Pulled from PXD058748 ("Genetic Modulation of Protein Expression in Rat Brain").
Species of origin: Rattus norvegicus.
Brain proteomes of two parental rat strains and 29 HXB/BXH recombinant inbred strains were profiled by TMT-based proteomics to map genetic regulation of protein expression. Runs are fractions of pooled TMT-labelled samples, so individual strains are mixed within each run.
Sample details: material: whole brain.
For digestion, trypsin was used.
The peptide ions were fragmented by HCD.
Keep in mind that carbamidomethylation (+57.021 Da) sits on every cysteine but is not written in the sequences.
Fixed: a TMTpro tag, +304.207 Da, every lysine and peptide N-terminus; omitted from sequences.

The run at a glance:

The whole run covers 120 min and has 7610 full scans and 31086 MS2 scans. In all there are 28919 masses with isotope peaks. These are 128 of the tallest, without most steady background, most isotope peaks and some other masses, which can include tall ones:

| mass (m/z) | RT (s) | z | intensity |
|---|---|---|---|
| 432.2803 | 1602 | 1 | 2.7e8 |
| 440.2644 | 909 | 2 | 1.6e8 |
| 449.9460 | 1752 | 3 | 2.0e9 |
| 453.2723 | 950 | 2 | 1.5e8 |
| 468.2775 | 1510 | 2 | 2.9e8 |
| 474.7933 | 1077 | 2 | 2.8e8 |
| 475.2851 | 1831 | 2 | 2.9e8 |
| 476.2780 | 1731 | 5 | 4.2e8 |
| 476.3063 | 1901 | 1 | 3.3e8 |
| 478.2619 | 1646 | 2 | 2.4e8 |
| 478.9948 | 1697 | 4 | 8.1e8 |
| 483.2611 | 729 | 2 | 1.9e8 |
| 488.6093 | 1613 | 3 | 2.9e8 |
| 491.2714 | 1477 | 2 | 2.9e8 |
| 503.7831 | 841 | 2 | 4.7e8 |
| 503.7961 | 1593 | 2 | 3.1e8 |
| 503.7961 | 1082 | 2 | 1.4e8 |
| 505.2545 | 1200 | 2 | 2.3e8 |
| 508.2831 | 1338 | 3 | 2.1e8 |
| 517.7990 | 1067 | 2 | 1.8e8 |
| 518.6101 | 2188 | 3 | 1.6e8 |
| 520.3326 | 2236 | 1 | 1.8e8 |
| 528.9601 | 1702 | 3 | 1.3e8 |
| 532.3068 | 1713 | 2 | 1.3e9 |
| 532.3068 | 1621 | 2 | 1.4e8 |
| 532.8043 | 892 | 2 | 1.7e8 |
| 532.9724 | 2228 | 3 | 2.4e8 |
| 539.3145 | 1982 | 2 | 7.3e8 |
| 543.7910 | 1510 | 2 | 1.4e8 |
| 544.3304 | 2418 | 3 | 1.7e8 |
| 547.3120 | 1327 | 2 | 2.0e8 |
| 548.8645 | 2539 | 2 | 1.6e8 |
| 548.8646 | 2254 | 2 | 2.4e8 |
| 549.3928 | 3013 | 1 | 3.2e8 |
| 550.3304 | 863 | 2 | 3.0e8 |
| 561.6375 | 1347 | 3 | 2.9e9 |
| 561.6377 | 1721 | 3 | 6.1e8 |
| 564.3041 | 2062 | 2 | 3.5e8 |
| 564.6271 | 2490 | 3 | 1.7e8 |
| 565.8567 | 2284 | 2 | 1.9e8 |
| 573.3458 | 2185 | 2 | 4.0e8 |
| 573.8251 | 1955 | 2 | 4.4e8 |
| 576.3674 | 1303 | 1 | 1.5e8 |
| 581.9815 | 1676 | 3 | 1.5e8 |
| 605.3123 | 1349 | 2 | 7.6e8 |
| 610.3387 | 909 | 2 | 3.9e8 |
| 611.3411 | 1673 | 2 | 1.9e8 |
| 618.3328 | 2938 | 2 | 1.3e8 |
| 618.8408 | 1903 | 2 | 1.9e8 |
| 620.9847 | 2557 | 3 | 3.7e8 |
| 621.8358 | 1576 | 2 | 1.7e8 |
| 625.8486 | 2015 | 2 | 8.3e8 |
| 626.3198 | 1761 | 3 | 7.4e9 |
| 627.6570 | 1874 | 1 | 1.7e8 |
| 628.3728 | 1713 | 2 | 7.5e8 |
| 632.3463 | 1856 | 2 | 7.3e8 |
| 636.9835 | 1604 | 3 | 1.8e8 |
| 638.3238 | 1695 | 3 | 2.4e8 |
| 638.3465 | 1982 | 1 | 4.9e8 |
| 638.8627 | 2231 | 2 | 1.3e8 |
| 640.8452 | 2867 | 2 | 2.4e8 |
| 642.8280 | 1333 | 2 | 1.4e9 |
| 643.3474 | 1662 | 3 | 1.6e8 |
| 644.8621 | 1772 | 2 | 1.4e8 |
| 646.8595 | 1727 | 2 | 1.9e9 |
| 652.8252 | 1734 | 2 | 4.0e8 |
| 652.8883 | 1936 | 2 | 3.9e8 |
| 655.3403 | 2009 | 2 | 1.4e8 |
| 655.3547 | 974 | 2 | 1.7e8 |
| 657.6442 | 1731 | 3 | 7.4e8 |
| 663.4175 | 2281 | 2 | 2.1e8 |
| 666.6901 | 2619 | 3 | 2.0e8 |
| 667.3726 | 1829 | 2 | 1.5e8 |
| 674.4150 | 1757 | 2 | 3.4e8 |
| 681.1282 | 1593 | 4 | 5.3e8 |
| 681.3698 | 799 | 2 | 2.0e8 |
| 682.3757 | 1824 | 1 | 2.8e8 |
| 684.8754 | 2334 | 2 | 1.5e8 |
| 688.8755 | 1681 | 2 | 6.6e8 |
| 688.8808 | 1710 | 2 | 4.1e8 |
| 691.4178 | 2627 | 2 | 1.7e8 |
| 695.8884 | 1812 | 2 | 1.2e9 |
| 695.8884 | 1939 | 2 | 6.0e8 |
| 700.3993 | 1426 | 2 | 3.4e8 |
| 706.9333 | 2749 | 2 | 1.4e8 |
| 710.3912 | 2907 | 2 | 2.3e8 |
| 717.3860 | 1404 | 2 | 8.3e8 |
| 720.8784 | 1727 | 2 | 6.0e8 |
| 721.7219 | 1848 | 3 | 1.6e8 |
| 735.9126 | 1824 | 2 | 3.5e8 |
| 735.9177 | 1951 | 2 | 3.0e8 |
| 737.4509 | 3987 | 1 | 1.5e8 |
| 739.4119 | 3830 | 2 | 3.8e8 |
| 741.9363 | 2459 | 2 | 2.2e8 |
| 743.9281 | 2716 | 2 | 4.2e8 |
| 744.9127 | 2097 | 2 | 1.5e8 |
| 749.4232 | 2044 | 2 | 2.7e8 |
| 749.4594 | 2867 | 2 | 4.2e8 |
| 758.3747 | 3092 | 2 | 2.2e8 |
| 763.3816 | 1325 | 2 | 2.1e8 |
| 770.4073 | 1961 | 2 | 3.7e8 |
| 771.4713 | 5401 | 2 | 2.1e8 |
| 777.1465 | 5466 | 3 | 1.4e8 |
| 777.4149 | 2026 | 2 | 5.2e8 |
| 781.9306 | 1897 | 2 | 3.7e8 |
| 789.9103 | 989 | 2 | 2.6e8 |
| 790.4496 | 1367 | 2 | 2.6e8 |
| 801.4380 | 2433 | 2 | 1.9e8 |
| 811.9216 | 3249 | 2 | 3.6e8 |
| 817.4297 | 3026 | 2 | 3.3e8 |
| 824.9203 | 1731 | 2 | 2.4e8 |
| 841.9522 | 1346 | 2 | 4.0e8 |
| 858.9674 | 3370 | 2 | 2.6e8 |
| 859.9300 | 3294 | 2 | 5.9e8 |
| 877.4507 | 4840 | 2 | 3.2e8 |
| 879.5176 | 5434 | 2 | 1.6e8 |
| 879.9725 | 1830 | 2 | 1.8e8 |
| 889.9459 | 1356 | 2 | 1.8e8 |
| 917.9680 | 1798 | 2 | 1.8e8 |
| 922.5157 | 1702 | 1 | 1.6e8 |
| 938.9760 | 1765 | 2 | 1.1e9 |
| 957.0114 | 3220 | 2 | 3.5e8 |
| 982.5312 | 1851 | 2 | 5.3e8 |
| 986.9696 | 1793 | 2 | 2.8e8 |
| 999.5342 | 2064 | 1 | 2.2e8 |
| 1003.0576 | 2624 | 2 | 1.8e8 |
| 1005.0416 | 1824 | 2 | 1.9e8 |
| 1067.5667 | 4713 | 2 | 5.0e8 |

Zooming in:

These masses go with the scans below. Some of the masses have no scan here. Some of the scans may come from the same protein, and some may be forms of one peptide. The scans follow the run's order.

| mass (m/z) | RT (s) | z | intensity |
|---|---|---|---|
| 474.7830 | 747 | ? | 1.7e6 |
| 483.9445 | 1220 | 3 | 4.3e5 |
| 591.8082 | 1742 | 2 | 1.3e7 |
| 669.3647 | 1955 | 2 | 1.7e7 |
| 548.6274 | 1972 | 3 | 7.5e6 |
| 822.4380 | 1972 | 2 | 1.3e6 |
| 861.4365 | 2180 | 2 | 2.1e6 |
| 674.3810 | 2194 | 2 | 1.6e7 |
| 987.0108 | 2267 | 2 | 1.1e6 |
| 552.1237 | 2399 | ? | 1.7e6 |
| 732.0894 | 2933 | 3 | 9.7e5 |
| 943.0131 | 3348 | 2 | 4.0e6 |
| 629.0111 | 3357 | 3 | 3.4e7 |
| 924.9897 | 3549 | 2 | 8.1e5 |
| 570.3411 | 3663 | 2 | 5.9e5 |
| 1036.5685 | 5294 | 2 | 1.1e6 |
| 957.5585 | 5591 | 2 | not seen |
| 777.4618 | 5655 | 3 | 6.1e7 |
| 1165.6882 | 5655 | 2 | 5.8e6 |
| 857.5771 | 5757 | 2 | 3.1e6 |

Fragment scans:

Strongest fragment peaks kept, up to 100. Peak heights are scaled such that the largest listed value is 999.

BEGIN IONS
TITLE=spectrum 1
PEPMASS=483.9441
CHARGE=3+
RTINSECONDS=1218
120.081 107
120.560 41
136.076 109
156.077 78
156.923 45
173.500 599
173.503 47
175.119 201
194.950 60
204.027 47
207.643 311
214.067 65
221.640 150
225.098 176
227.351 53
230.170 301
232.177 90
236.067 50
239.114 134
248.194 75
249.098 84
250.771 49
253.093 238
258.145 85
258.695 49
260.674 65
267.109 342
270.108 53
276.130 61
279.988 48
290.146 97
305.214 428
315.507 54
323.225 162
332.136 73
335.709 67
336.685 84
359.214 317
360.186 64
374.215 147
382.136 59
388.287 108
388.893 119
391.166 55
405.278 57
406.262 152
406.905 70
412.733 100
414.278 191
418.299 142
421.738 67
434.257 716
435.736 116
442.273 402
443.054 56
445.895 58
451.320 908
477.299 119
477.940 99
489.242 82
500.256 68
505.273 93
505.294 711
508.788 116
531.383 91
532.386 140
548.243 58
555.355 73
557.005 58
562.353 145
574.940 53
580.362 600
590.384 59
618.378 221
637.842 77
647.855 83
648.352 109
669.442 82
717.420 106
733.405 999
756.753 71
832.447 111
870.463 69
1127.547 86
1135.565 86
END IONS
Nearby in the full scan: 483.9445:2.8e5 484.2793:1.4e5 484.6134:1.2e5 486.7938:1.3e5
Peak labels: 451.320: y1 +K, 580.362: y2 +E, 717.420: y3 +H, 359.214: y3^2+, 832.447: y4 +D, 508.788: y6^2+ +AI, 434.257: b1 +E, 505.294: b2 +A, 618.378: b3 +I, 733.405: b4 +D, 870.463: b5 +H, 435.736: b5^2+, 500.256: b6^2+ +E, 562.353: y2-H2O, 406.262: a1, 477.299: a2, 590.384: a3, 477.940: prec-H2O^3+, 225.098: internal-DH-CO, 239.114: internal-HE-CO, 249.098: internal-HE-H2O, 253.093: internal-DH, 267.109: internal-HE, 382.136: internal-DHE, 305.214: intact tag
Candidate: EAIDHEK
Match confidence: almost certain, 99%
Close rivals: n/a
Protein: Ribosomal protein S6 kinase alpha-1 (Rps6ka1, Q63531)

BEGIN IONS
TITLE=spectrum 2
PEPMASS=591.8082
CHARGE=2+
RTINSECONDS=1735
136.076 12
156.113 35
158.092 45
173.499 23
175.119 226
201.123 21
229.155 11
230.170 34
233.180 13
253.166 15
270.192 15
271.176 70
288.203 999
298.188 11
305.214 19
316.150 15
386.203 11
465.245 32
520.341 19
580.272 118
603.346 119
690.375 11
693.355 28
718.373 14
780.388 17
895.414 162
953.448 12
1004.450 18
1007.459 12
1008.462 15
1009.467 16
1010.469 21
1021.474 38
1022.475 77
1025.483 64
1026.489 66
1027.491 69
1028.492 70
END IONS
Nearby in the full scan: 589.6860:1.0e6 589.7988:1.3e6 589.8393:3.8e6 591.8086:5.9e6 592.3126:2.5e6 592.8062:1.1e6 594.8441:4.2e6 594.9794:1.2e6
Peak labels: 175.119: y1 +R, 288.203: y2 +I, 603.346: y5 +LSD, 718.373: y6 +D, 465.245: b1 +C, 580.272: b2 +D, 693.355: b3 +L, 780.388: b4 +S, 895.414: b5 +D, 158.092: y1-NH3, 270.192: y2-H2O, 271.176: y2-NH3, 386.203: y3-NH3, 201.123: internal-LS, 316.150: internal-DLS, 305.214: intact tag
Candidate: CDLSDIR
Match confidence: almost certain, 99%
Close rivals: n/a
Protein: Ras-related protein Rab-31 (Rab31, Q6GQP4)

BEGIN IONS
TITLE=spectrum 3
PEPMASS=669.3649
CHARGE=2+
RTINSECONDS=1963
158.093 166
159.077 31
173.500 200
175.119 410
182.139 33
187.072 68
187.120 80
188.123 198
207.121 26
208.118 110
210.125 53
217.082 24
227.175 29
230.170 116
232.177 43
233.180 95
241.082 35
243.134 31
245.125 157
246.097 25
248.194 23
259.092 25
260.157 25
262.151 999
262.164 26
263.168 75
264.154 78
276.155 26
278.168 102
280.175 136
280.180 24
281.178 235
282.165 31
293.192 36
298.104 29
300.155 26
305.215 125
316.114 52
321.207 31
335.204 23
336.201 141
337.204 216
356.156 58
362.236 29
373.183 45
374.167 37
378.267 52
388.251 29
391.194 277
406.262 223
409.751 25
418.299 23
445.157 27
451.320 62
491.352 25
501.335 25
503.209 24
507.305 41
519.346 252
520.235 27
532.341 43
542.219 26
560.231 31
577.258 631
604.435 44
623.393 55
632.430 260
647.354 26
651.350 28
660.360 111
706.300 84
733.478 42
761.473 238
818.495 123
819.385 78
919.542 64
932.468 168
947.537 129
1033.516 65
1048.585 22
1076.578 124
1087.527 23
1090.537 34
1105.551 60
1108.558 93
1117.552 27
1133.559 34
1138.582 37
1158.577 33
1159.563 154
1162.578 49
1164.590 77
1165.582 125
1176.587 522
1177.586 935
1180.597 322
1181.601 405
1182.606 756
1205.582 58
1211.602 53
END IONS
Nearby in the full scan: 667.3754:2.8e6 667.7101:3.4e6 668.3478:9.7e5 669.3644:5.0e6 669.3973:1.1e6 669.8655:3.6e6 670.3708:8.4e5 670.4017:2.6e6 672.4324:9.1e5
Peak labels: 175.119: y1 +R, 262.151: y2 +S, 391.194: y3 +E, 520.235: y4 +E, 577.258: y5 +G, 706.300: y6 +E, 819.385: y7 +L, 932.468: y8 +L, 406.262: b1 +T, 519.346: b2 +L, 632.430: b3 +L, 761.473: b4 +E, 818.495: b5 +G, 947.537: b6 +E, 1076.578: b7 +E, 158.093: y1-NH3, 245.125: y2-NH3, 373.183: y3-H2O, 374.167: y3-NH3, 503.209: y4-NH3, 560.231: y5-NH3, 501.335: b2-H2O, 378.267: a1, 491.352: a2, 604.435: a3, 733.478: a4, 919.542: a6, 1048.585: a7, 660.360: prec-H2O^2+, 298.104: internal-EGE-H2O, 300.155: internal-LEG, 316.114: internal-EGE, 445.157: internal-EGEE, 305.215: intact tag
Candidate: TLLEGEESR
Match confidence: almost certain, 99%
Close rivals: n/a
Protein: Keratin, type II cytoskeletal 1 (KRT1, P04264, Homo sapiens) (or a close relative), a common contaminant

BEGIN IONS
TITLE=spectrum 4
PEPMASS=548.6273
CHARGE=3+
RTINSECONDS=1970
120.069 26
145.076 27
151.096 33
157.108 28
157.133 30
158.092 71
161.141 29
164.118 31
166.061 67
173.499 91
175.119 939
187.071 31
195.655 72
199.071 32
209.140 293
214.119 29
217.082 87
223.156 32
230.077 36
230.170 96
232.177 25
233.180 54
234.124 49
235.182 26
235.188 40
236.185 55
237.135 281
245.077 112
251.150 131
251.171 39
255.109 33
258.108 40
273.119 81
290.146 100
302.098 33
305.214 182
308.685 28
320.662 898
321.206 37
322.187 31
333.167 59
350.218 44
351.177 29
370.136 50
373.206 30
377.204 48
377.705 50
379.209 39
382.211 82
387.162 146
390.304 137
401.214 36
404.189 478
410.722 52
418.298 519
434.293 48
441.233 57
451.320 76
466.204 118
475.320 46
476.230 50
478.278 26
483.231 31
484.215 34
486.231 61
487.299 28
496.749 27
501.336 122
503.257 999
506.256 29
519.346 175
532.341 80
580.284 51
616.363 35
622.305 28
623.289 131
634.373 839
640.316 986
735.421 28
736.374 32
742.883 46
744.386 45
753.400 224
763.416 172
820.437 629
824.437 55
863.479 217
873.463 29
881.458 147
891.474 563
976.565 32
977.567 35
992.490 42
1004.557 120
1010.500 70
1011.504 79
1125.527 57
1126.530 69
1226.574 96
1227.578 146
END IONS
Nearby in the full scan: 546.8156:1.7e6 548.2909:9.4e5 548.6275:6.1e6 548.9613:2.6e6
Peak labels: 175.119: y1 +R, 290.146: y2 +D, 404.189: y3 +N, 503.257: y4 +V, 640.316: y5 +H, 320.662: y5^2+, 753.400: y6 +I, 377.204: y6^2+, 824.437: y7 +A, 881.458: y8 +G, 441.233: y8^2+, 1010.500: y9 +E, 1125.527: y10 +D, 1226.574: y11 +T, 418.298: b1 +L, 519.346: b2 +T, 634.373: b3 +D, 763.416: b4 +E, 820.437: b5 +G, 891.474: b6 +A, 1004.557: b7 +I, 157.108: y1-H2O, 158.092: y1-NH3, 273.119: y2-NH3, 387.162: y3-NH3, 486.231: y4-NH3, 622.305: y5-H2O, 623.289: y5-NH3, 736.374: y6-NH3, 992.490: y9-H2O, 496.749: y9-H2O^2+, 501.336: b2-H2O, 616.363: b3-H2O, 873.463: b6-H2O, 390.304: a1, 735.421: a4, 863.479: a6, 976.565: a7, 187.071: internal-EG, 199.071: internal-TD-H2O, 209.140: internal-HV-CO, 214.119: internal-VN, 217.082: internal-TD, 223.156: internal-IH-CO, 230.077: internal-ND, 237.135: internal-HV, 245.077: internal-DE, 251.150: internal-IH, 258.108: internal-EGA, 302.098: internal-DEG, 322.187: internal-AIH, 350.218: internal-IHV, 351.177: internal-HVN, 379.209: internal-GAIH, 466.204: internal-HVND, 305.214: intact tag, 977.567: a7 isotope, 1011.504: y9 isotope, 1126.530: y10 isotope
Candidate: LTDEGAIHVNDR
Match confidence: almost certain, 99%
Close rivals: n/a
Protein: SEC24 homolog B, COPII coat complex component (Sec24b, A0ABK0LR69)

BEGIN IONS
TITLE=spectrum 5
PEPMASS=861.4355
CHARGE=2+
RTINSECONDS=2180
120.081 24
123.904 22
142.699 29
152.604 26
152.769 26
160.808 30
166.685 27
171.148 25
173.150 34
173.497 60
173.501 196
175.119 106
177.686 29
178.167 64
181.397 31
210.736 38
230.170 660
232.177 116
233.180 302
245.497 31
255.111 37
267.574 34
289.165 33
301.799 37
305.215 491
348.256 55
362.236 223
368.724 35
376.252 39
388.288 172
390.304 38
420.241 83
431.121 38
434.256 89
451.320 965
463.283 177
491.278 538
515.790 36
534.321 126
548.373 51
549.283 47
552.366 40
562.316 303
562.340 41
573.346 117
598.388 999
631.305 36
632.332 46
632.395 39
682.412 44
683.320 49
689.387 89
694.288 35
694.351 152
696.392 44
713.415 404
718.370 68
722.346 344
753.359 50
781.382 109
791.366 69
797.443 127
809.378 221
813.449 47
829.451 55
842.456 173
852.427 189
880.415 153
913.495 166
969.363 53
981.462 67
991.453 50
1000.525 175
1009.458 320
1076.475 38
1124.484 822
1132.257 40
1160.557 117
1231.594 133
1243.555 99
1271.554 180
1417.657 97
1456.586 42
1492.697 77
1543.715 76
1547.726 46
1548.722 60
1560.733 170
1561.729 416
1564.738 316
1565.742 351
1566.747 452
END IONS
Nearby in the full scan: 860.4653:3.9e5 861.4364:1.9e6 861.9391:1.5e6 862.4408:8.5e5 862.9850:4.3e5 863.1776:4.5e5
Peak labels: 451.320: y1 +K, 598.388: y2 +F, 713.415: y3 +D, 842.456: y4 +E, 913.495: y5 +A, 1000.525: y6 +S, 1160.557: y7 +C, 1231.594: y8 +A, 362.236: b1 +G, 491.278: b2 +E, 562.316: b3 +A, 722.346: b4 +C, 809.378: b5 +S, 880.415: b6 +A, 1009.458: b7 +E, 1124.484: b8 +D, 1271.554: b9 +F, 696.392: y3-NH3, 791.366: b5-H2O, 991.453: b7-H2O, 463.283: a2, 534.321: a3, 694.351: a4, 781.382: a5, 981.462: a7, 1243.555: a9, 852.427: prec-H2O^2+, 120.081: imm(F), 305.215: intact tag
Candidate: GEACSAEDFK
Match confidence: almost certain, 99%
Close rivals: n/a
Protein: Acid-sensing ion channel 1 (Asic1, P55926)

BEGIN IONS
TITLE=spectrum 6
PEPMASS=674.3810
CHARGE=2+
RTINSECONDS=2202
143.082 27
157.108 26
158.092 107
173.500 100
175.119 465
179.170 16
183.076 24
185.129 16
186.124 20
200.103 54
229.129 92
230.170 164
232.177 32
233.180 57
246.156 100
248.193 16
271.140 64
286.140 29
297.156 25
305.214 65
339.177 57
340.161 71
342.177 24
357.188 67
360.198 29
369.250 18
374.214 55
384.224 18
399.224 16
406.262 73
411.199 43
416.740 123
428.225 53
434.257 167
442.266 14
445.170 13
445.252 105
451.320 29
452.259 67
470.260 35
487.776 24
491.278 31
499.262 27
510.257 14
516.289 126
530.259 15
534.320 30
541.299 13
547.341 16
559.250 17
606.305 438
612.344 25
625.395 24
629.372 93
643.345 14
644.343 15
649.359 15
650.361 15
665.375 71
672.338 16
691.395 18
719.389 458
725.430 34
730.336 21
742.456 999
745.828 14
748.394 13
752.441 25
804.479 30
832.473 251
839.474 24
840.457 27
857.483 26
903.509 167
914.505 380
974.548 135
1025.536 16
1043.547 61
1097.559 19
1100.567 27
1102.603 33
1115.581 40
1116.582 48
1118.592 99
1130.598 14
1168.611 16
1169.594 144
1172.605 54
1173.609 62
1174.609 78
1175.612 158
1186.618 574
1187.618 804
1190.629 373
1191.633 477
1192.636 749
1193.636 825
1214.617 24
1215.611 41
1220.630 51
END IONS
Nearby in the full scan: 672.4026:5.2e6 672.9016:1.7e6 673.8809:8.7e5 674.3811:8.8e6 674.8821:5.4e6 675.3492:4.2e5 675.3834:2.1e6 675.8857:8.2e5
Peak labels: 175.119: y1 +R, 246.156: y2 +A, 374.214: y3 +Q, 445.252: y4 +A, 516.289: y5 +A, 629.372: y6 +L, 742.456: y7 +L, 857.483: y8 +D, 914.505: y9 +G, 434.257: b1 +E, 491.278: b2 +G, 606.305: b3 +D, 719.389: b4 +L, 832.473: b5 +L, 903.509: b6 +A, 974.548: b7 +A, 1102.603: b8 +Q, 157.108: y1-H2O, 158.092: y1-NH3, 229.129: y2-NH3, 357.188: y3-NH3, 428.225: y4-NH3, 499.262: y5-NH3, 612.344: y6-NH3, 725.430: y7-NH3, 839.474: y8-H2O, 840.457: y8-NH3, 406.262: a1, 691.395: a4, 804.479: a5, 665.375: prec-H2O^2+, 143.082: internal-AA, 185.129: internal-LA, 200.103: internal-AQ, 271.140: internal-AAQ, 286.140: internal-GDL, 342.177: internal-AAQA, 369.250: internal-LLAA, 384.224: internal-LAAQ, 399.224: internal-GDLL, 305.214: intact tag
Candidate: EGDLLAAQAR
Match confidence: almost certain, 99%
Close rivals: n/a
Protein: Prelamin-A/C (Lmna, P48679)

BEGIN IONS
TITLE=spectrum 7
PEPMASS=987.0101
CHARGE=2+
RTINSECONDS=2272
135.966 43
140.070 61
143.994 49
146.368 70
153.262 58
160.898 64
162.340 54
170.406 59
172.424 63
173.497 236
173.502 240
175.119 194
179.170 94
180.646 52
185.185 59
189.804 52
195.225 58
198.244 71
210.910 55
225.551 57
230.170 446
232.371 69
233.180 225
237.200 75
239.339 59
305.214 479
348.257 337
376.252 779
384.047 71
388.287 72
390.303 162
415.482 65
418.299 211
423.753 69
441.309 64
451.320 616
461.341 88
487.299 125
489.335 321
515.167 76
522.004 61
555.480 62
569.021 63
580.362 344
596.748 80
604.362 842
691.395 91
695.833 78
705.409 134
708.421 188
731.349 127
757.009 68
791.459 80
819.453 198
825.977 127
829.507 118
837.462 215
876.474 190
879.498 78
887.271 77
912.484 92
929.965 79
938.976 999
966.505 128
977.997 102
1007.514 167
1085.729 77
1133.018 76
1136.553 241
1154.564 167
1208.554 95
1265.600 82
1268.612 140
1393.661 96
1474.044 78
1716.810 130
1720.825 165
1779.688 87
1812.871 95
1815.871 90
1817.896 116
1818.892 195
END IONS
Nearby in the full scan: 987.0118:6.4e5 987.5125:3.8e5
Peak labels: 451.320: y1 +K, 580.362: y2 +E, 708.421: y3 +Q, 837.462: y4 +E, 966.505: y5 +E, 1154.564: y7 +GM, 1268.612: y8 +N, 376.252: b1 +A, 489.335: b2 +I, 604.362: b3 +D, 705.409: b4 +T, 819.453: b5 +N, 876.474: b6 +G, 1007.514: b7 +M, 1136.553: b8 +E, 1265.600: b9 +E, 1393.661: b10 +Q, 691.395: y3-NH3, 348.257: a1, 461.341: a2, 791.459: a5, 977.997: prec-H2O^2+, 305.214: intact tag
Candidate: AIDTNGMEEQEK
Match confidence: almost certain, 99%
Close rivals: n/a
Protein: EFR3 homolog A (Efr3a, A0ABK0LXL3)

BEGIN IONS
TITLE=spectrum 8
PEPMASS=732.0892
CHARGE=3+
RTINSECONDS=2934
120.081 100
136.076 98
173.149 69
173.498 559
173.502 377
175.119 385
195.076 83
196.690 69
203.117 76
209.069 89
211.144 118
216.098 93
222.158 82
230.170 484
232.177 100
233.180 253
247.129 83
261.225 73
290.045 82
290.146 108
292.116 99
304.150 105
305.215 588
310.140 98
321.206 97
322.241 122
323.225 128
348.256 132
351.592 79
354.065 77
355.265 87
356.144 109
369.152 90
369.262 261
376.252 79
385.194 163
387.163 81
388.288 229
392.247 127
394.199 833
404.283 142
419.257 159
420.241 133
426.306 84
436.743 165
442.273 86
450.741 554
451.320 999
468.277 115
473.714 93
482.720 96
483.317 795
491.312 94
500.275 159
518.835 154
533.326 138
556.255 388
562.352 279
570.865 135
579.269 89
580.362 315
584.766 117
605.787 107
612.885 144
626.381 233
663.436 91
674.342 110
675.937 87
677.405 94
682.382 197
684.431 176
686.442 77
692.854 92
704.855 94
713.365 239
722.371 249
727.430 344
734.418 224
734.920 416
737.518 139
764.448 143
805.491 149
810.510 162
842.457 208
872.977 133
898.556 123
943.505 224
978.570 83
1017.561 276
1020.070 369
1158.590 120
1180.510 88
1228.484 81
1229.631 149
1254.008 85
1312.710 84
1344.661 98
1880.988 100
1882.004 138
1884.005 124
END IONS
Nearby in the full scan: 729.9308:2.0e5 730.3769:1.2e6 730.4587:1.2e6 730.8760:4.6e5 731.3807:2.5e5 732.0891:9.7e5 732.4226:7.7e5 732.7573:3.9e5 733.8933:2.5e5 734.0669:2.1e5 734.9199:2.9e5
Peak labels: 451.320: y1 +K, 580.362: y2 +E, 727.430: y3 +F, 842.457: y4 +D, 943.505: y5 +T, 1158.590: y7 +SQ, 1229.631: y8 +A, 1344.661: y9 +D, 737.518: b1 +K, 369.262: b1^2+, 483.317: b3^2+ +ID, 518.835: b4^2+ +A, 562.352: b5^2+ +S, 626.381: b6^2+ +Q, 734.418: b8^2+ +TD, 120.081: imm(F), 305.215: intact tag
Candidate: KIDASQTDFEK
Match confidence: almost certain, 99%
Close rivals: n/a
Protein: Protein transport protein Sec31A (Sec31a, Q9Z2Q1)

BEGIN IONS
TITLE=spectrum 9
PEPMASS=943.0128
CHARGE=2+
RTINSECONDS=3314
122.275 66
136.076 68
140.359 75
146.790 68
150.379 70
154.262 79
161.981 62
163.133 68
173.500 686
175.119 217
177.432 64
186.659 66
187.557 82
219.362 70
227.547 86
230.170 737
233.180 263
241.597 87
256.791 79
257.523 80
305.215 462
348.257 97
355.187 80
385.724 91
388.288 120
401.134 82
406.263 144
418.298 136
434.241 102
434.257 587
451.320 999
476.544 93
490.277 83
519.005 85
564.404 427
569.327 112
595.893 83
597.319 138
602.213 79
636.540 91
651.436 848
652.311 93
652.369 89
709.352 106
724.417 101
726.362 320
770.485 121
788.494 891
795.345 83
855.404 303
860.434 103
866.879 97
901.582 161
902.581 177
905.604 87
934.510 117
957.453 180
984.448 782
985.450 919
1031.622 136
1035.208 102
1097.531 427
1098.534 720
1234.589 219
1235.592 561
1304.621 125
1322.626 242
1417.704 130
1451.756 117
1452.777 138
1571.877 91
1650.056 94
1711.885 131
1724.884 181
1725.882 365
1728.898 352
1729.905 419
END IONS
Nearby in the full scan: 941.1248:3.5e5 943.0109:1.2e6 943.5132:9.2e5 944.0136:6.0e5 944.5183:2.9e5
Peak labels: 451.320: y1 +K, 564.404: y2 +L, 651.436: y3 +S, 788.494: y4 +H, 901.582: y5 +I, 434.257: b1 +E, 597.319: b2 +Y, 726.362: b3 +E, 855.404: b4 +E, 984.448: b5 +E, 1097.531: b6 +I, 1234.589: b7 +H, 770.485: y4-H2O, 652.311: b8-H2O^2+, 406.263: a1, 569.327: a2, 136.076: imm(Y), 305.215: intact tag, 902.581: y5 isotope, 985.450: b5 isotope
Candidate: EYEEEIHSLK
Match confidence: almost certain, 99%
Close rivals: n/a
Protein: Ras/Rap GTPase-activating protein SynGAP (Syngap1, Q9QUH6)

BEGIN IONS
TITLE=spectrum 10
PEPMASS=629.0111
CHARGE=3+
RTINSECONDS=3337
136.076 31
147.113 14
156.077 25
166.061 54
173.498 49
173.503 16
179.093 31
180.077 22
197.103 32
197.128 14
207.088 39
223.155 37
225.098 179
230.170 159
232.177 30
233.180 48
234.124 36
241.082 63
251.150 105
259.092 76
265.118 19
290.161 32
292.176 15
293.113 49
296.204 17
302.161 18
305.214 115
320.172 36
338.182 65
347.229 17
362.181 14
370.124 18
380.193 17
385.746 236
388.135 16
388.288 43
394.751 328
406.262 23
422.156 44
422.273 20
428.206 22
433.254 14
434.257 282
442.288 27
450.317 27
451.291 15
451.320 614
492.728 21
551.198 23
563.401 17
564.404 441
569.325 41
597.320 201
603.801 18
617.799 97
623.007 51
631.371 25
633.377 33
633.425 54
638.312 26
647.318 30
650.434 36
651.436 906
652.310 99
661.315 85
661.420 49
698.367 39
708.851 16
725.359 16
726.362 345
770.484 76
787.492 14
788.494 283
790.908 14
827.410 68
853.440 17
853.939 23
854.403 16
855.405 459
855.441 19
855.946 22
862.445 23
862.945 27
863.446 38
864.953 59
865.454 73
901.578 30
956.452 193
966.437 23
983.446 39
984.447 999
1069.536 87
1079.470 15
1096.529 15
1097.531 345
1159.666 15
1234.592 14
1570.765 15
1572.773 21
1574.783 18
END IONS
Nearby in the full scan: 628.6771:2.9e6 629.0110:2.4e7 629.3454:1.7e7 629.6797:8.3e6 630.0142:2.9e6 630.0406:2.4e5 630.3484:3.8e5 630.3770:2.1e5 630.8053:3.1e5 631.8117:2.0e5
Same neutral mass as scan 9, in a different charge state and at about the same time. The peaks in common include that scan's b5, b6, b7, y1, y2, y3, y4 and y5.
Peak labels: 451.320: y1 +K, 564.404: y2 +L, 651.436: y3 +S, 788.494: y4 +H, 394.751: y4^2+, 901.578: y5 +I, 451.291: y5^2+, 1159.666: y7 +EE, 434.257: b1 +E, 597.320: b2 +Y, 726.362: b3 +E, 855.405: b4 +E, 984.447: b5 +E, 1097.531: b6 +I, 1234.592: b7 +H, 617.799: b7^2+, 661.315: b8^2+ +S, 633.425: y3-H2O, 770.484: y4-H2O, 385.746: y4-H2O^2+, 442.288: y5-H2O^2+, 966.437: b5-H2O, 652.310: b8-H2O^2+, 708.851: b9-H2O^2+, 406.262: a1, 569.325: a2, 698.367: a3, 827.410: a4, 956.452: a5, 1069.536: a6, 623.007: prec-H2O^3+, 197.103: internal-HS-CO, 207.088: internal-HS-H2O, 223.155: internal-IH-CO, 225.098: internal-HS, 241.082: internal-EE-H2O, 251.150: internal-IH, 259.092: internal-EE, 265.118: internal-YE-CO, 293.113: internal-YE, 320.172: internal-IHS-H2O, 338.182: internal-IHS, 362.181: internal-EIH-H2O, 370.124: internal-EEE-H2O, 380.193: internal-EIH, 388.135: internal-EEE, 422.156: internal-YEE, 551.198: internal-YEEE, 136.076: imm(Y), 305.214: intact tag
Candidate: EYEEEIHSLK
Match confidence: almost certain, 99%
Close rivals: n/a
Protein: Ras/Rap GTPase-activating protein SynGAP (Syngap1, Q9QUH6)

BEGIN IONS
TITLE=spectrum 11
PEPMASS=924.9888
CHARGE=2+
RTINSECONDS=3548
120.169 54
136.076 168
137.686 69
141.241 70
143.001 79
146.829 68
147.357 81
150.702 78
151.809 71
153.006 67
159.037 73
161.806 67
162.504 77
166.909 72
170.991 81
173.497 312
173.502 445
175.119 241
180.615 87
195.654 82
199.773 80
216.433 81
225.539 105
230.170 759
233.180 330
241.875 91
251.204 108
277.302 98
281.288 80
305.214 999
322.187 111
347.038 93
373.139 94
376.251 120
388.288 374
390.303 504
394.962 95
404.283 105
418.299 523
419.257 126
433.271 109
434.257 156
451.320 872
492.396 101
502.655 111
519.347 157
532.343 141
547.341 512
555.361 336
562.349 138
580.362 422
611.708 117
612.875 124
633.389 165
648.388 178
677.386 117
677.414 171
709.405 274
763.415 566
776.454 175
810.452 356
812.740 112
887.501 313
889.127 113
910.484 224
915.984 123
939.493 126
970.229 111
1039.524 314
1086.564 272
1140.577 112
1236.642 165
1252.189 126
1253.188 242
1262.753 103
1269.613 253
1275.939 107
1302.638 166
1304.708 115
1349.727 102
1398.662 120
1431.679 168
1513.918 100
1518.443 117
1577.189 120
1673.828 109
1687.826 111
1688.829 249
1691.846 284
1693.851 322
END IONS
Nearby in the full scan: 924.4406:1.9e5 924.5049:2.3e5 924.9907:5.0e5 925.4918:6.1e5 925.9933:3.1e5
Peak labels: 451.320: y1 +K, 580.362: y2 +E, 709.405: y3 +E, 810.452: y4 +T, 939.493: y5 +E, 1086.564: y6 +F, 1302.638: y8 +TD, 1431.679: y9 +E, 418.299: b1 +L, 547.341: b2 +E, 648.388: b3 +T, 763.415: b4 +D, 910.484: b5 +F, 1039.524: b6 +E, 1140.577: b7 +T, 1269.613: b8 +E, 1398.662: b9 +E, 562.349: y2-H2O, 390.303: a1, 519.347: a2, 915.984: prec-H2O^2+, 305.214: intact tag
Candidate: LETDFETEEK
Match confidence: almost certain, 99%
Close rivals: n/a
Protein: Zinc finger FYVE domain-containing protein 16 (Zfyve16, D4ADF6)

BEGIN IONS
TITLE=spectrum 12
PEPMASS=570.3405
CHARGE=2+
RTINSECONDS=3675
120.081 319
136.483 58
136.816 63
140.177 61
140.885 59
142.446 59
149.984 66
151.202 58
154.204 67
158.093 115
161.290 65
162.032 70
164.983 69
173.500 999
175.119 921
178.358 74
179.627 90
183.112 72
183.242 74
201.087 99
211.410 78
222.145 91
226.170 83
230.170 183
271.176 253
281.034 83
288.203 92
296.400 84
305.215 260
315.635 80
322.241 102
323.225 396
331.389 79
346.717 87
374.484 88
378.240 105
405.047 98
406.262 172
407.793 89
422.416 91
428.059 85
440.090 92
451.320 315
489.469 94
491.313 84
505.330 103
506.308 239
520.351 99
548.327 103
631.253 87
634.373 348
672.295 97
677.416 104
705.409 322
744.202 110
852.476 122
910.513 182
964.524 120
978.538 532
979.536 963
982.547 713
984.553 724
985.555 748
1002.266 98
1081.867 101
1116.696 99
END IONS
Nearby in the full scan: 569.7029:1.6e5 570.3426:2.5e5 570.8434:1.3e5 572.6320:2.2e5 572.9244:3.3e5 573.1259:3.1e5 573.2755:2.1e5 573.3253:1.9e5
Peak labels: 175.119: y1 +R, 288.203: y2 +L, 506.308: y4 +AF, 406.262: b1 +T, 505.330: b2 +V, 634.373: b3 +E, 705.409: b4 +A, 852.476: b5 +F, 158.093: y1-NH3, 271.176: y2-NH3, 677.416: a4, 120.081: imm(F), 305.215: intact tag
Candidate: TVEAFLR
Match confidence: almost certain, 98%
Close rivals: n/a
Protein: Translation initiation factor eIF2B subunit beta (Eif2b2, Q62818)

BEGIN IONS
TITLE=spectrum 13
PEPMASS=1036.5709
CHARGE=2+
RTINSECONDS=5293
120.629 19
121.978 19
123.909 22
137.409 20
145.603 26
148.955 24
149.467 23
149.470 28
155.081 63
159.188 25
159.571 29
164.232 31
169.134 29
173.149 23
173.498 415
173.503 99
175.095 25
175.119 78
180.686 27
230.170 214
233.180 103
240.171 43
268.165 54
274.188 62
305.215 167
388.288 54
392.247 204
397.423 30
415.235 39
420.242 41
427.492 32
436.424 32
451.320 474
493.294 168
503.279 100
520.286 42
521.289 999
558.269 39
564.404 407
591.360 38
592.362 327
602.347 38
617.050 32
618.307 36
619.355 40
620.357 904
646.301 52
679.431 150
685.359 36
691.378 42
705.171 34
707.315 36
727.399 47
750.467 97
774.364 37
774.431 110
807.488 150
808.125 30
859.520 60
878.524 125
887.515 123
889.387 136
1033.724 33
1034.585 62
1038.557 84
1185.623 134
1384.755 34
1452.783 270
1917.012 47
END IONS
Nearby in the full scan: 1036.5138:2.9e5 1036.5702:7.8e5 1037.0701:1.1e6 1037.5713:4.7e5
Peak labels: 451.320: y1 +K, 564.404: y2 +L, 679.431: y3 +D, 750.467: y4 +A, 807.488: y5 +G, 878.524: y6 +A, 1038.557: y7 +C, 1185.623: y8 +F, 1452.783: y11 +PGI, 392.247: b1 +S, 521.289: b2 +E, 620.357: b3 +V, 774.431: b5 +PG, 887.515: b6 +I, 1034.585: b7 +F, 503.279: b2-H2O, 602.347: b3-H2O, 493.294: a2, 592.362: a3, 859.520: a6, 155.081: internal-PG, 268.165: internal-PGI, 415.235: internal-PGIF, 646.301: internal-PGIFCA, 305.215: intact tag
Candidate: SEVPGIFCAGADLK
Match confidence: almost certain, 99%
Close rivals: n/a
Protein: Methylglutaconyl-CoA hydratase, mitochondrial (Auh, F1LU71)

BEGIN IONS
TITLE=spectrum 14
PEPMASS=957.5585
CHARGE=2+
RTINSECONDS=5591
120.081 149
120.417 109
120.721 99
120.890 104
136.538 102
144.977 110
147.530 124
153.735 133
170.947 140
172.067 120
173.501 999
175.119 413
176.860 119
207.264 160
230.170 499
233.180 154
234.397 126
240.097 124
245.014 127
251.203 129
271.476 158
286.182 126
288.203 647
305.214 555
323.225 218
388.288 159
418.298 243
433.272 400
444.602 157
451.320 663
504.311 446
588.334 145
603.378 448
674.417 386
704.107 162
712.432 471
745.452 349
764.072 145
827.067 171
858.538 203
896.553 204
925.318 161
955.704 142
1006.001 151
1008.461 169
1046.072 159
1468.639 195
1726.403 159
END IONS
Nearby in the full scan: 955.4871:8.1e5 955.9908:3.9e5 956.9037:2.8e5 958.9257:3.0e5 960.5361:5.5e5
Peak labels: 451.320: y1 +K, 712.432: y4 +GGF, 896.553: y6 +AL, 433.272: b1 +Q, 504.311: b2 +A, 603.378: b3 +V, 674.417: b4 +A, 745.452: b5 +A, 858.538: b6 +L, 120.081: imm(F), 305.214: intact tag
Candidate: QAVAALCALGGFK
Match confidence: almost certain, 98%
Close rivals: n/a
Protein: HECT domain E3 ubiquitin protein ligase 4 (Hectd4, A0A8I5ZZM0)

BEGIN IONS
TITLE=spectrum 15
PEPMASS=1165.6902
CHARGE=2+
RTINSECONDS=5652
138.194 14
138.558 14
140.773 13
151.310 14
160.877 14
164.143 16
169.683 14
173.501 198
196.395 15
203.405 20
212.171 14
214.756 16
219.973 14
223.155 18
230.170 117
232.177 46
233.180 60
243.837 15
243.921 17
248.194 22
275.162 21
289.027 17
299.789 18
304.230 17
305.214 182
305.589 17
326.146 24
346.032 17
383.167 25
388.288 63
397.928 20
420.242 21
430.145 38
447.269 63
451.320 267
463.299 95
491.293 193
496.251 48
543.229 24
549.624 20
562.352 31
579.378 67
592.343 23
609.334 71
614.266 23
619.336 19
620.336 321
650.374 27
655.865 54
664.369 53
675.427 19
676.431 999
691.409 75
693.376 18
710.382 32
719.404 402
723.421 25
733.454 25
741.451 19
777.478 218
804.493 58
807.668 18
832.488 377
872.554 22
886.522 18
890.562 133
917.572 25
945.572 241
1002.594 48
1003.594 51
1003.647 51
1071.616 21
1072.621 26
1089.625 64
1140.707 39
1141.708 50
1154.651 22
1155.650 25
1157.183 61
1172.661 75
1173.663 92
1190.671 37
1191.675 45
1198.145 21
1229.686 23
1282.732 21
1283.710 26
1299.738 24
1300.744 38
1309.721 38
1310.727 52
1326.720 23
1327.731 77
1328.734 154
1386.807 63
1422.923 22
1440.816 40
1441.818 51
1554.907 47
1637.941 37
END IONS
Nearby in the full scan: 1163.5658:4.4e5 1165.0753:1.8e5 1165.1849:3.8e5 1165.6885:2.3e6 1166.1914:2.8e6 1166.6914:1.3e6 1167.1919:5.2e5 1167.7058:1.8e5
Peak labels: 451.320: y1 +K, 579.378: y2 +Q, 676.431: y3 +P, 777.478: y4 +T, 890.562: y5 +L, 1003.647: y6 +I, 1140.707: y7 +H, 491.293: b1 +W, 620.336: b2 +E, 719.404: b3 +V, 832.488: b4 +L, 945.572: b5 +I, 1002.594: b6 +G, 1089.625: b7 +S, 1190.671: b8 +T, 1327.731: b9 +H, 664.369: b9^2+, 1440.816: b10 +I, 562.352: y2-NH3, 872.554: y5-H2O, 1071.616: b7-H2O, 1172.661: b8-H2O, 1309.721: b9-H2O, 463.299: a1, 592.343: a2, 691.409: a3, 804.493: a4, 917.572: a5, 1299.738: a9, 1157.183: prec-NH3^2+, 326.146: internal-STH, 383.167: internal-GSTH, 305.214: intact tag, 1003.594: b6 isotope, 1072.621: b7-H2O isotope, 1141.708: y7 isotope, 1173.663: b8-H2O isotope, 1191.675: b8 isotope, 1310.727: b9-H2O isotope, 1441.818: b10 isotope
Candidate: WEVLIGSTHILTPQK
Match confidence: almost certain, 99%
Close rivals: n/a
Protein: Syntaxin-binding protein 1 (Stxbp1, P61765)

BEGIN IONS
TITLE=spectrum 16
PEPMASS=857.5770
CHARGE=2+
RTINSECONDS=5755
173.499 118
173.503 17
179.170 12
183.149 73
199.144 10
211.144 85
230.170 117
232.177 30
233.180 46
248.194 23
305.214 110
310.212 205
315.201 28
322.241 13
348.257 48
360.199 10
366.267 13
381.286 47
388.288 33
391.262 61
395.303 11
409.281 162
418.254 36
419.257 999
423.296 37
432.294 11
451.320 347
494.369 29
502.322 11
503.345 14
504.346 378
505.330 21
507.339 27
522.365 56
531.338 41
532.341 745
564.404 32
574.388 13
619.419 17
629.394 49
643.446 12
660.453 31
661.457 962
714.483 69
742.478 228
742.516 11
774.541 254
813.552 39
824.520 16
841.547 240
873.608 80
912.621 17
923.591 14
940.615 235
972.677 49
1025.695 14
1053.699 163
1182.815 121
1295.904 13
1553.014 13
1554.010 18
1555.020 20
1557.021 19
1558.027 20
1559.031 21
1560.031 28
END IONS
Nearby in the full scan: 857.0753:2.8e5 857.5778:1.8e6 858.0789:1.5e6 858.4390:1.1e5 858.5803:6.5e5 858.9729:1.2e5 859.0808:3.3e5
Peak labels: 451.320: y1 +K, 564.404: y2 +L, 661.457: y3 +P, 774.541: y4 +L, 873.608: y5 +V, 972.677: y6 +V, 1182.815: y8 +PI, 1295.904: y9 +I, 419.257: b1 +N, 532.341: b2 +I, 629.394: b3 +P, 742.478: b4 +I, 841.547: b5 +V, 940.615: b6 +V, 1053.699: b7 +L, 643.446: y3-H2O, 824.520: b5-NH3, 923.591: b6-NH3, 391.262: a1, 504.346: a2, 714.483: a4, 813.552: a5, 912.621: a6, 183.149: internal-IP-CO, 199.144: internal-VV, 211.144: internal-IP, 310.212: internal-PIV, 409.281: internal-PIVV, 423.296: internal-IPIV, 522.365: internal-PIVVL, 619.419: internal-PIVVLP, 305.214: intact tag
Candidate: NIPIVVLPLK
Match confidence: almost certain, 99%
Close rivals: n/a
Protein: Immunoglobulin superfamily member 3 (Igsf3, A0A0G2K7L2)

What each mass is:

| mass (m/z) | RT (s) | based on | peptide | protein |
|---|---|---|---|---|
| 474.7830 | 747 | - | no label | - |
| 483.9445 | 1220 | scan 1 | EAIDHEK | Rps6ka1 |
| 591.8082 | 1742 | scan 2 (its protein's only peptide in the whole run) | CDLSDIR | Rab31 (rests on one peptide) |
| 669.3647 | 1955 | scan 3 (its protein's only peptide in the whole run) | TLLEGEESR | KRT1 of Homo sapiens (or a close relative), a contaminant (rests on one peptide) |
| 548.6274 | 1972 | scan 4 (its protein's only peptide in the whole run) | LTDEGAIHVNDR | Sec24b (rests on one peptide) |
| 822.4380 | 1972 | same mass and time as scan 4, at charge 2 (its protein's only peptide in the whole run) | LTDEGAIHVNDR | Sec24b (rests on one peptide) |
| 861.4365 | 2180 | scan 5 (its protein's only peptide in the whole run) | GEACSAEDFK | Asic1 (rests on one peptide) |
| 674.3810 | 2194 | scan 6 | EGDLLAAQAR | Lmna |
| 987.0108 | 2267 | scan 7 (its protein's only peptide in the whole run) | AIDTNGMEEQEK | Efr3a (rests on one peptide) |
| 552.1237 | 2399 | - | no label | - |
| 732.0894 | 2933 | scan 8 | KIDASQTDFEK | Sec31a |
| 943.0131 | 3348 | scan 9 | EYEEEIHSLK | Syngap1 |
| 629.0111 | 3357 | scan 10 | EYEEEIHSLK | Syngap1 |
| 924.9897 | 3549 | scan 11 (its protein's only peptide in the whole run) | LETDFETEEK | Zfyve16 (rests on one peptide) |
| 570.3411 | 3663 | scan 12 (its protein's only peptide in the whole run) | TVEAFLR | Eif2b2 (rests on one peptide) |
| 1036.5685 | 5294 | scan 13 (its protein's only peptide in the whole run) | SEVPGIFCAGADLK | Auh (rests on one peptide) |
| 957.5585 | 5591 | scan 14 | QAVAALCALGGFK | Hectd4 |
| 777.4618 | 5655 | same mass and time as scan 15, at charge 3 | WEVLIGSTHILTPQK | Stxbp1 |
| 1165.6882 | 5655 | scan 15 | WEVLIGSTHILTPQK | Stxbp1 |
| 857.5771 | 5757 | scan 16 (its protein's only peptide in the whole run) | NIPIVVLPLK | Igsf3 (rests on one peptide) |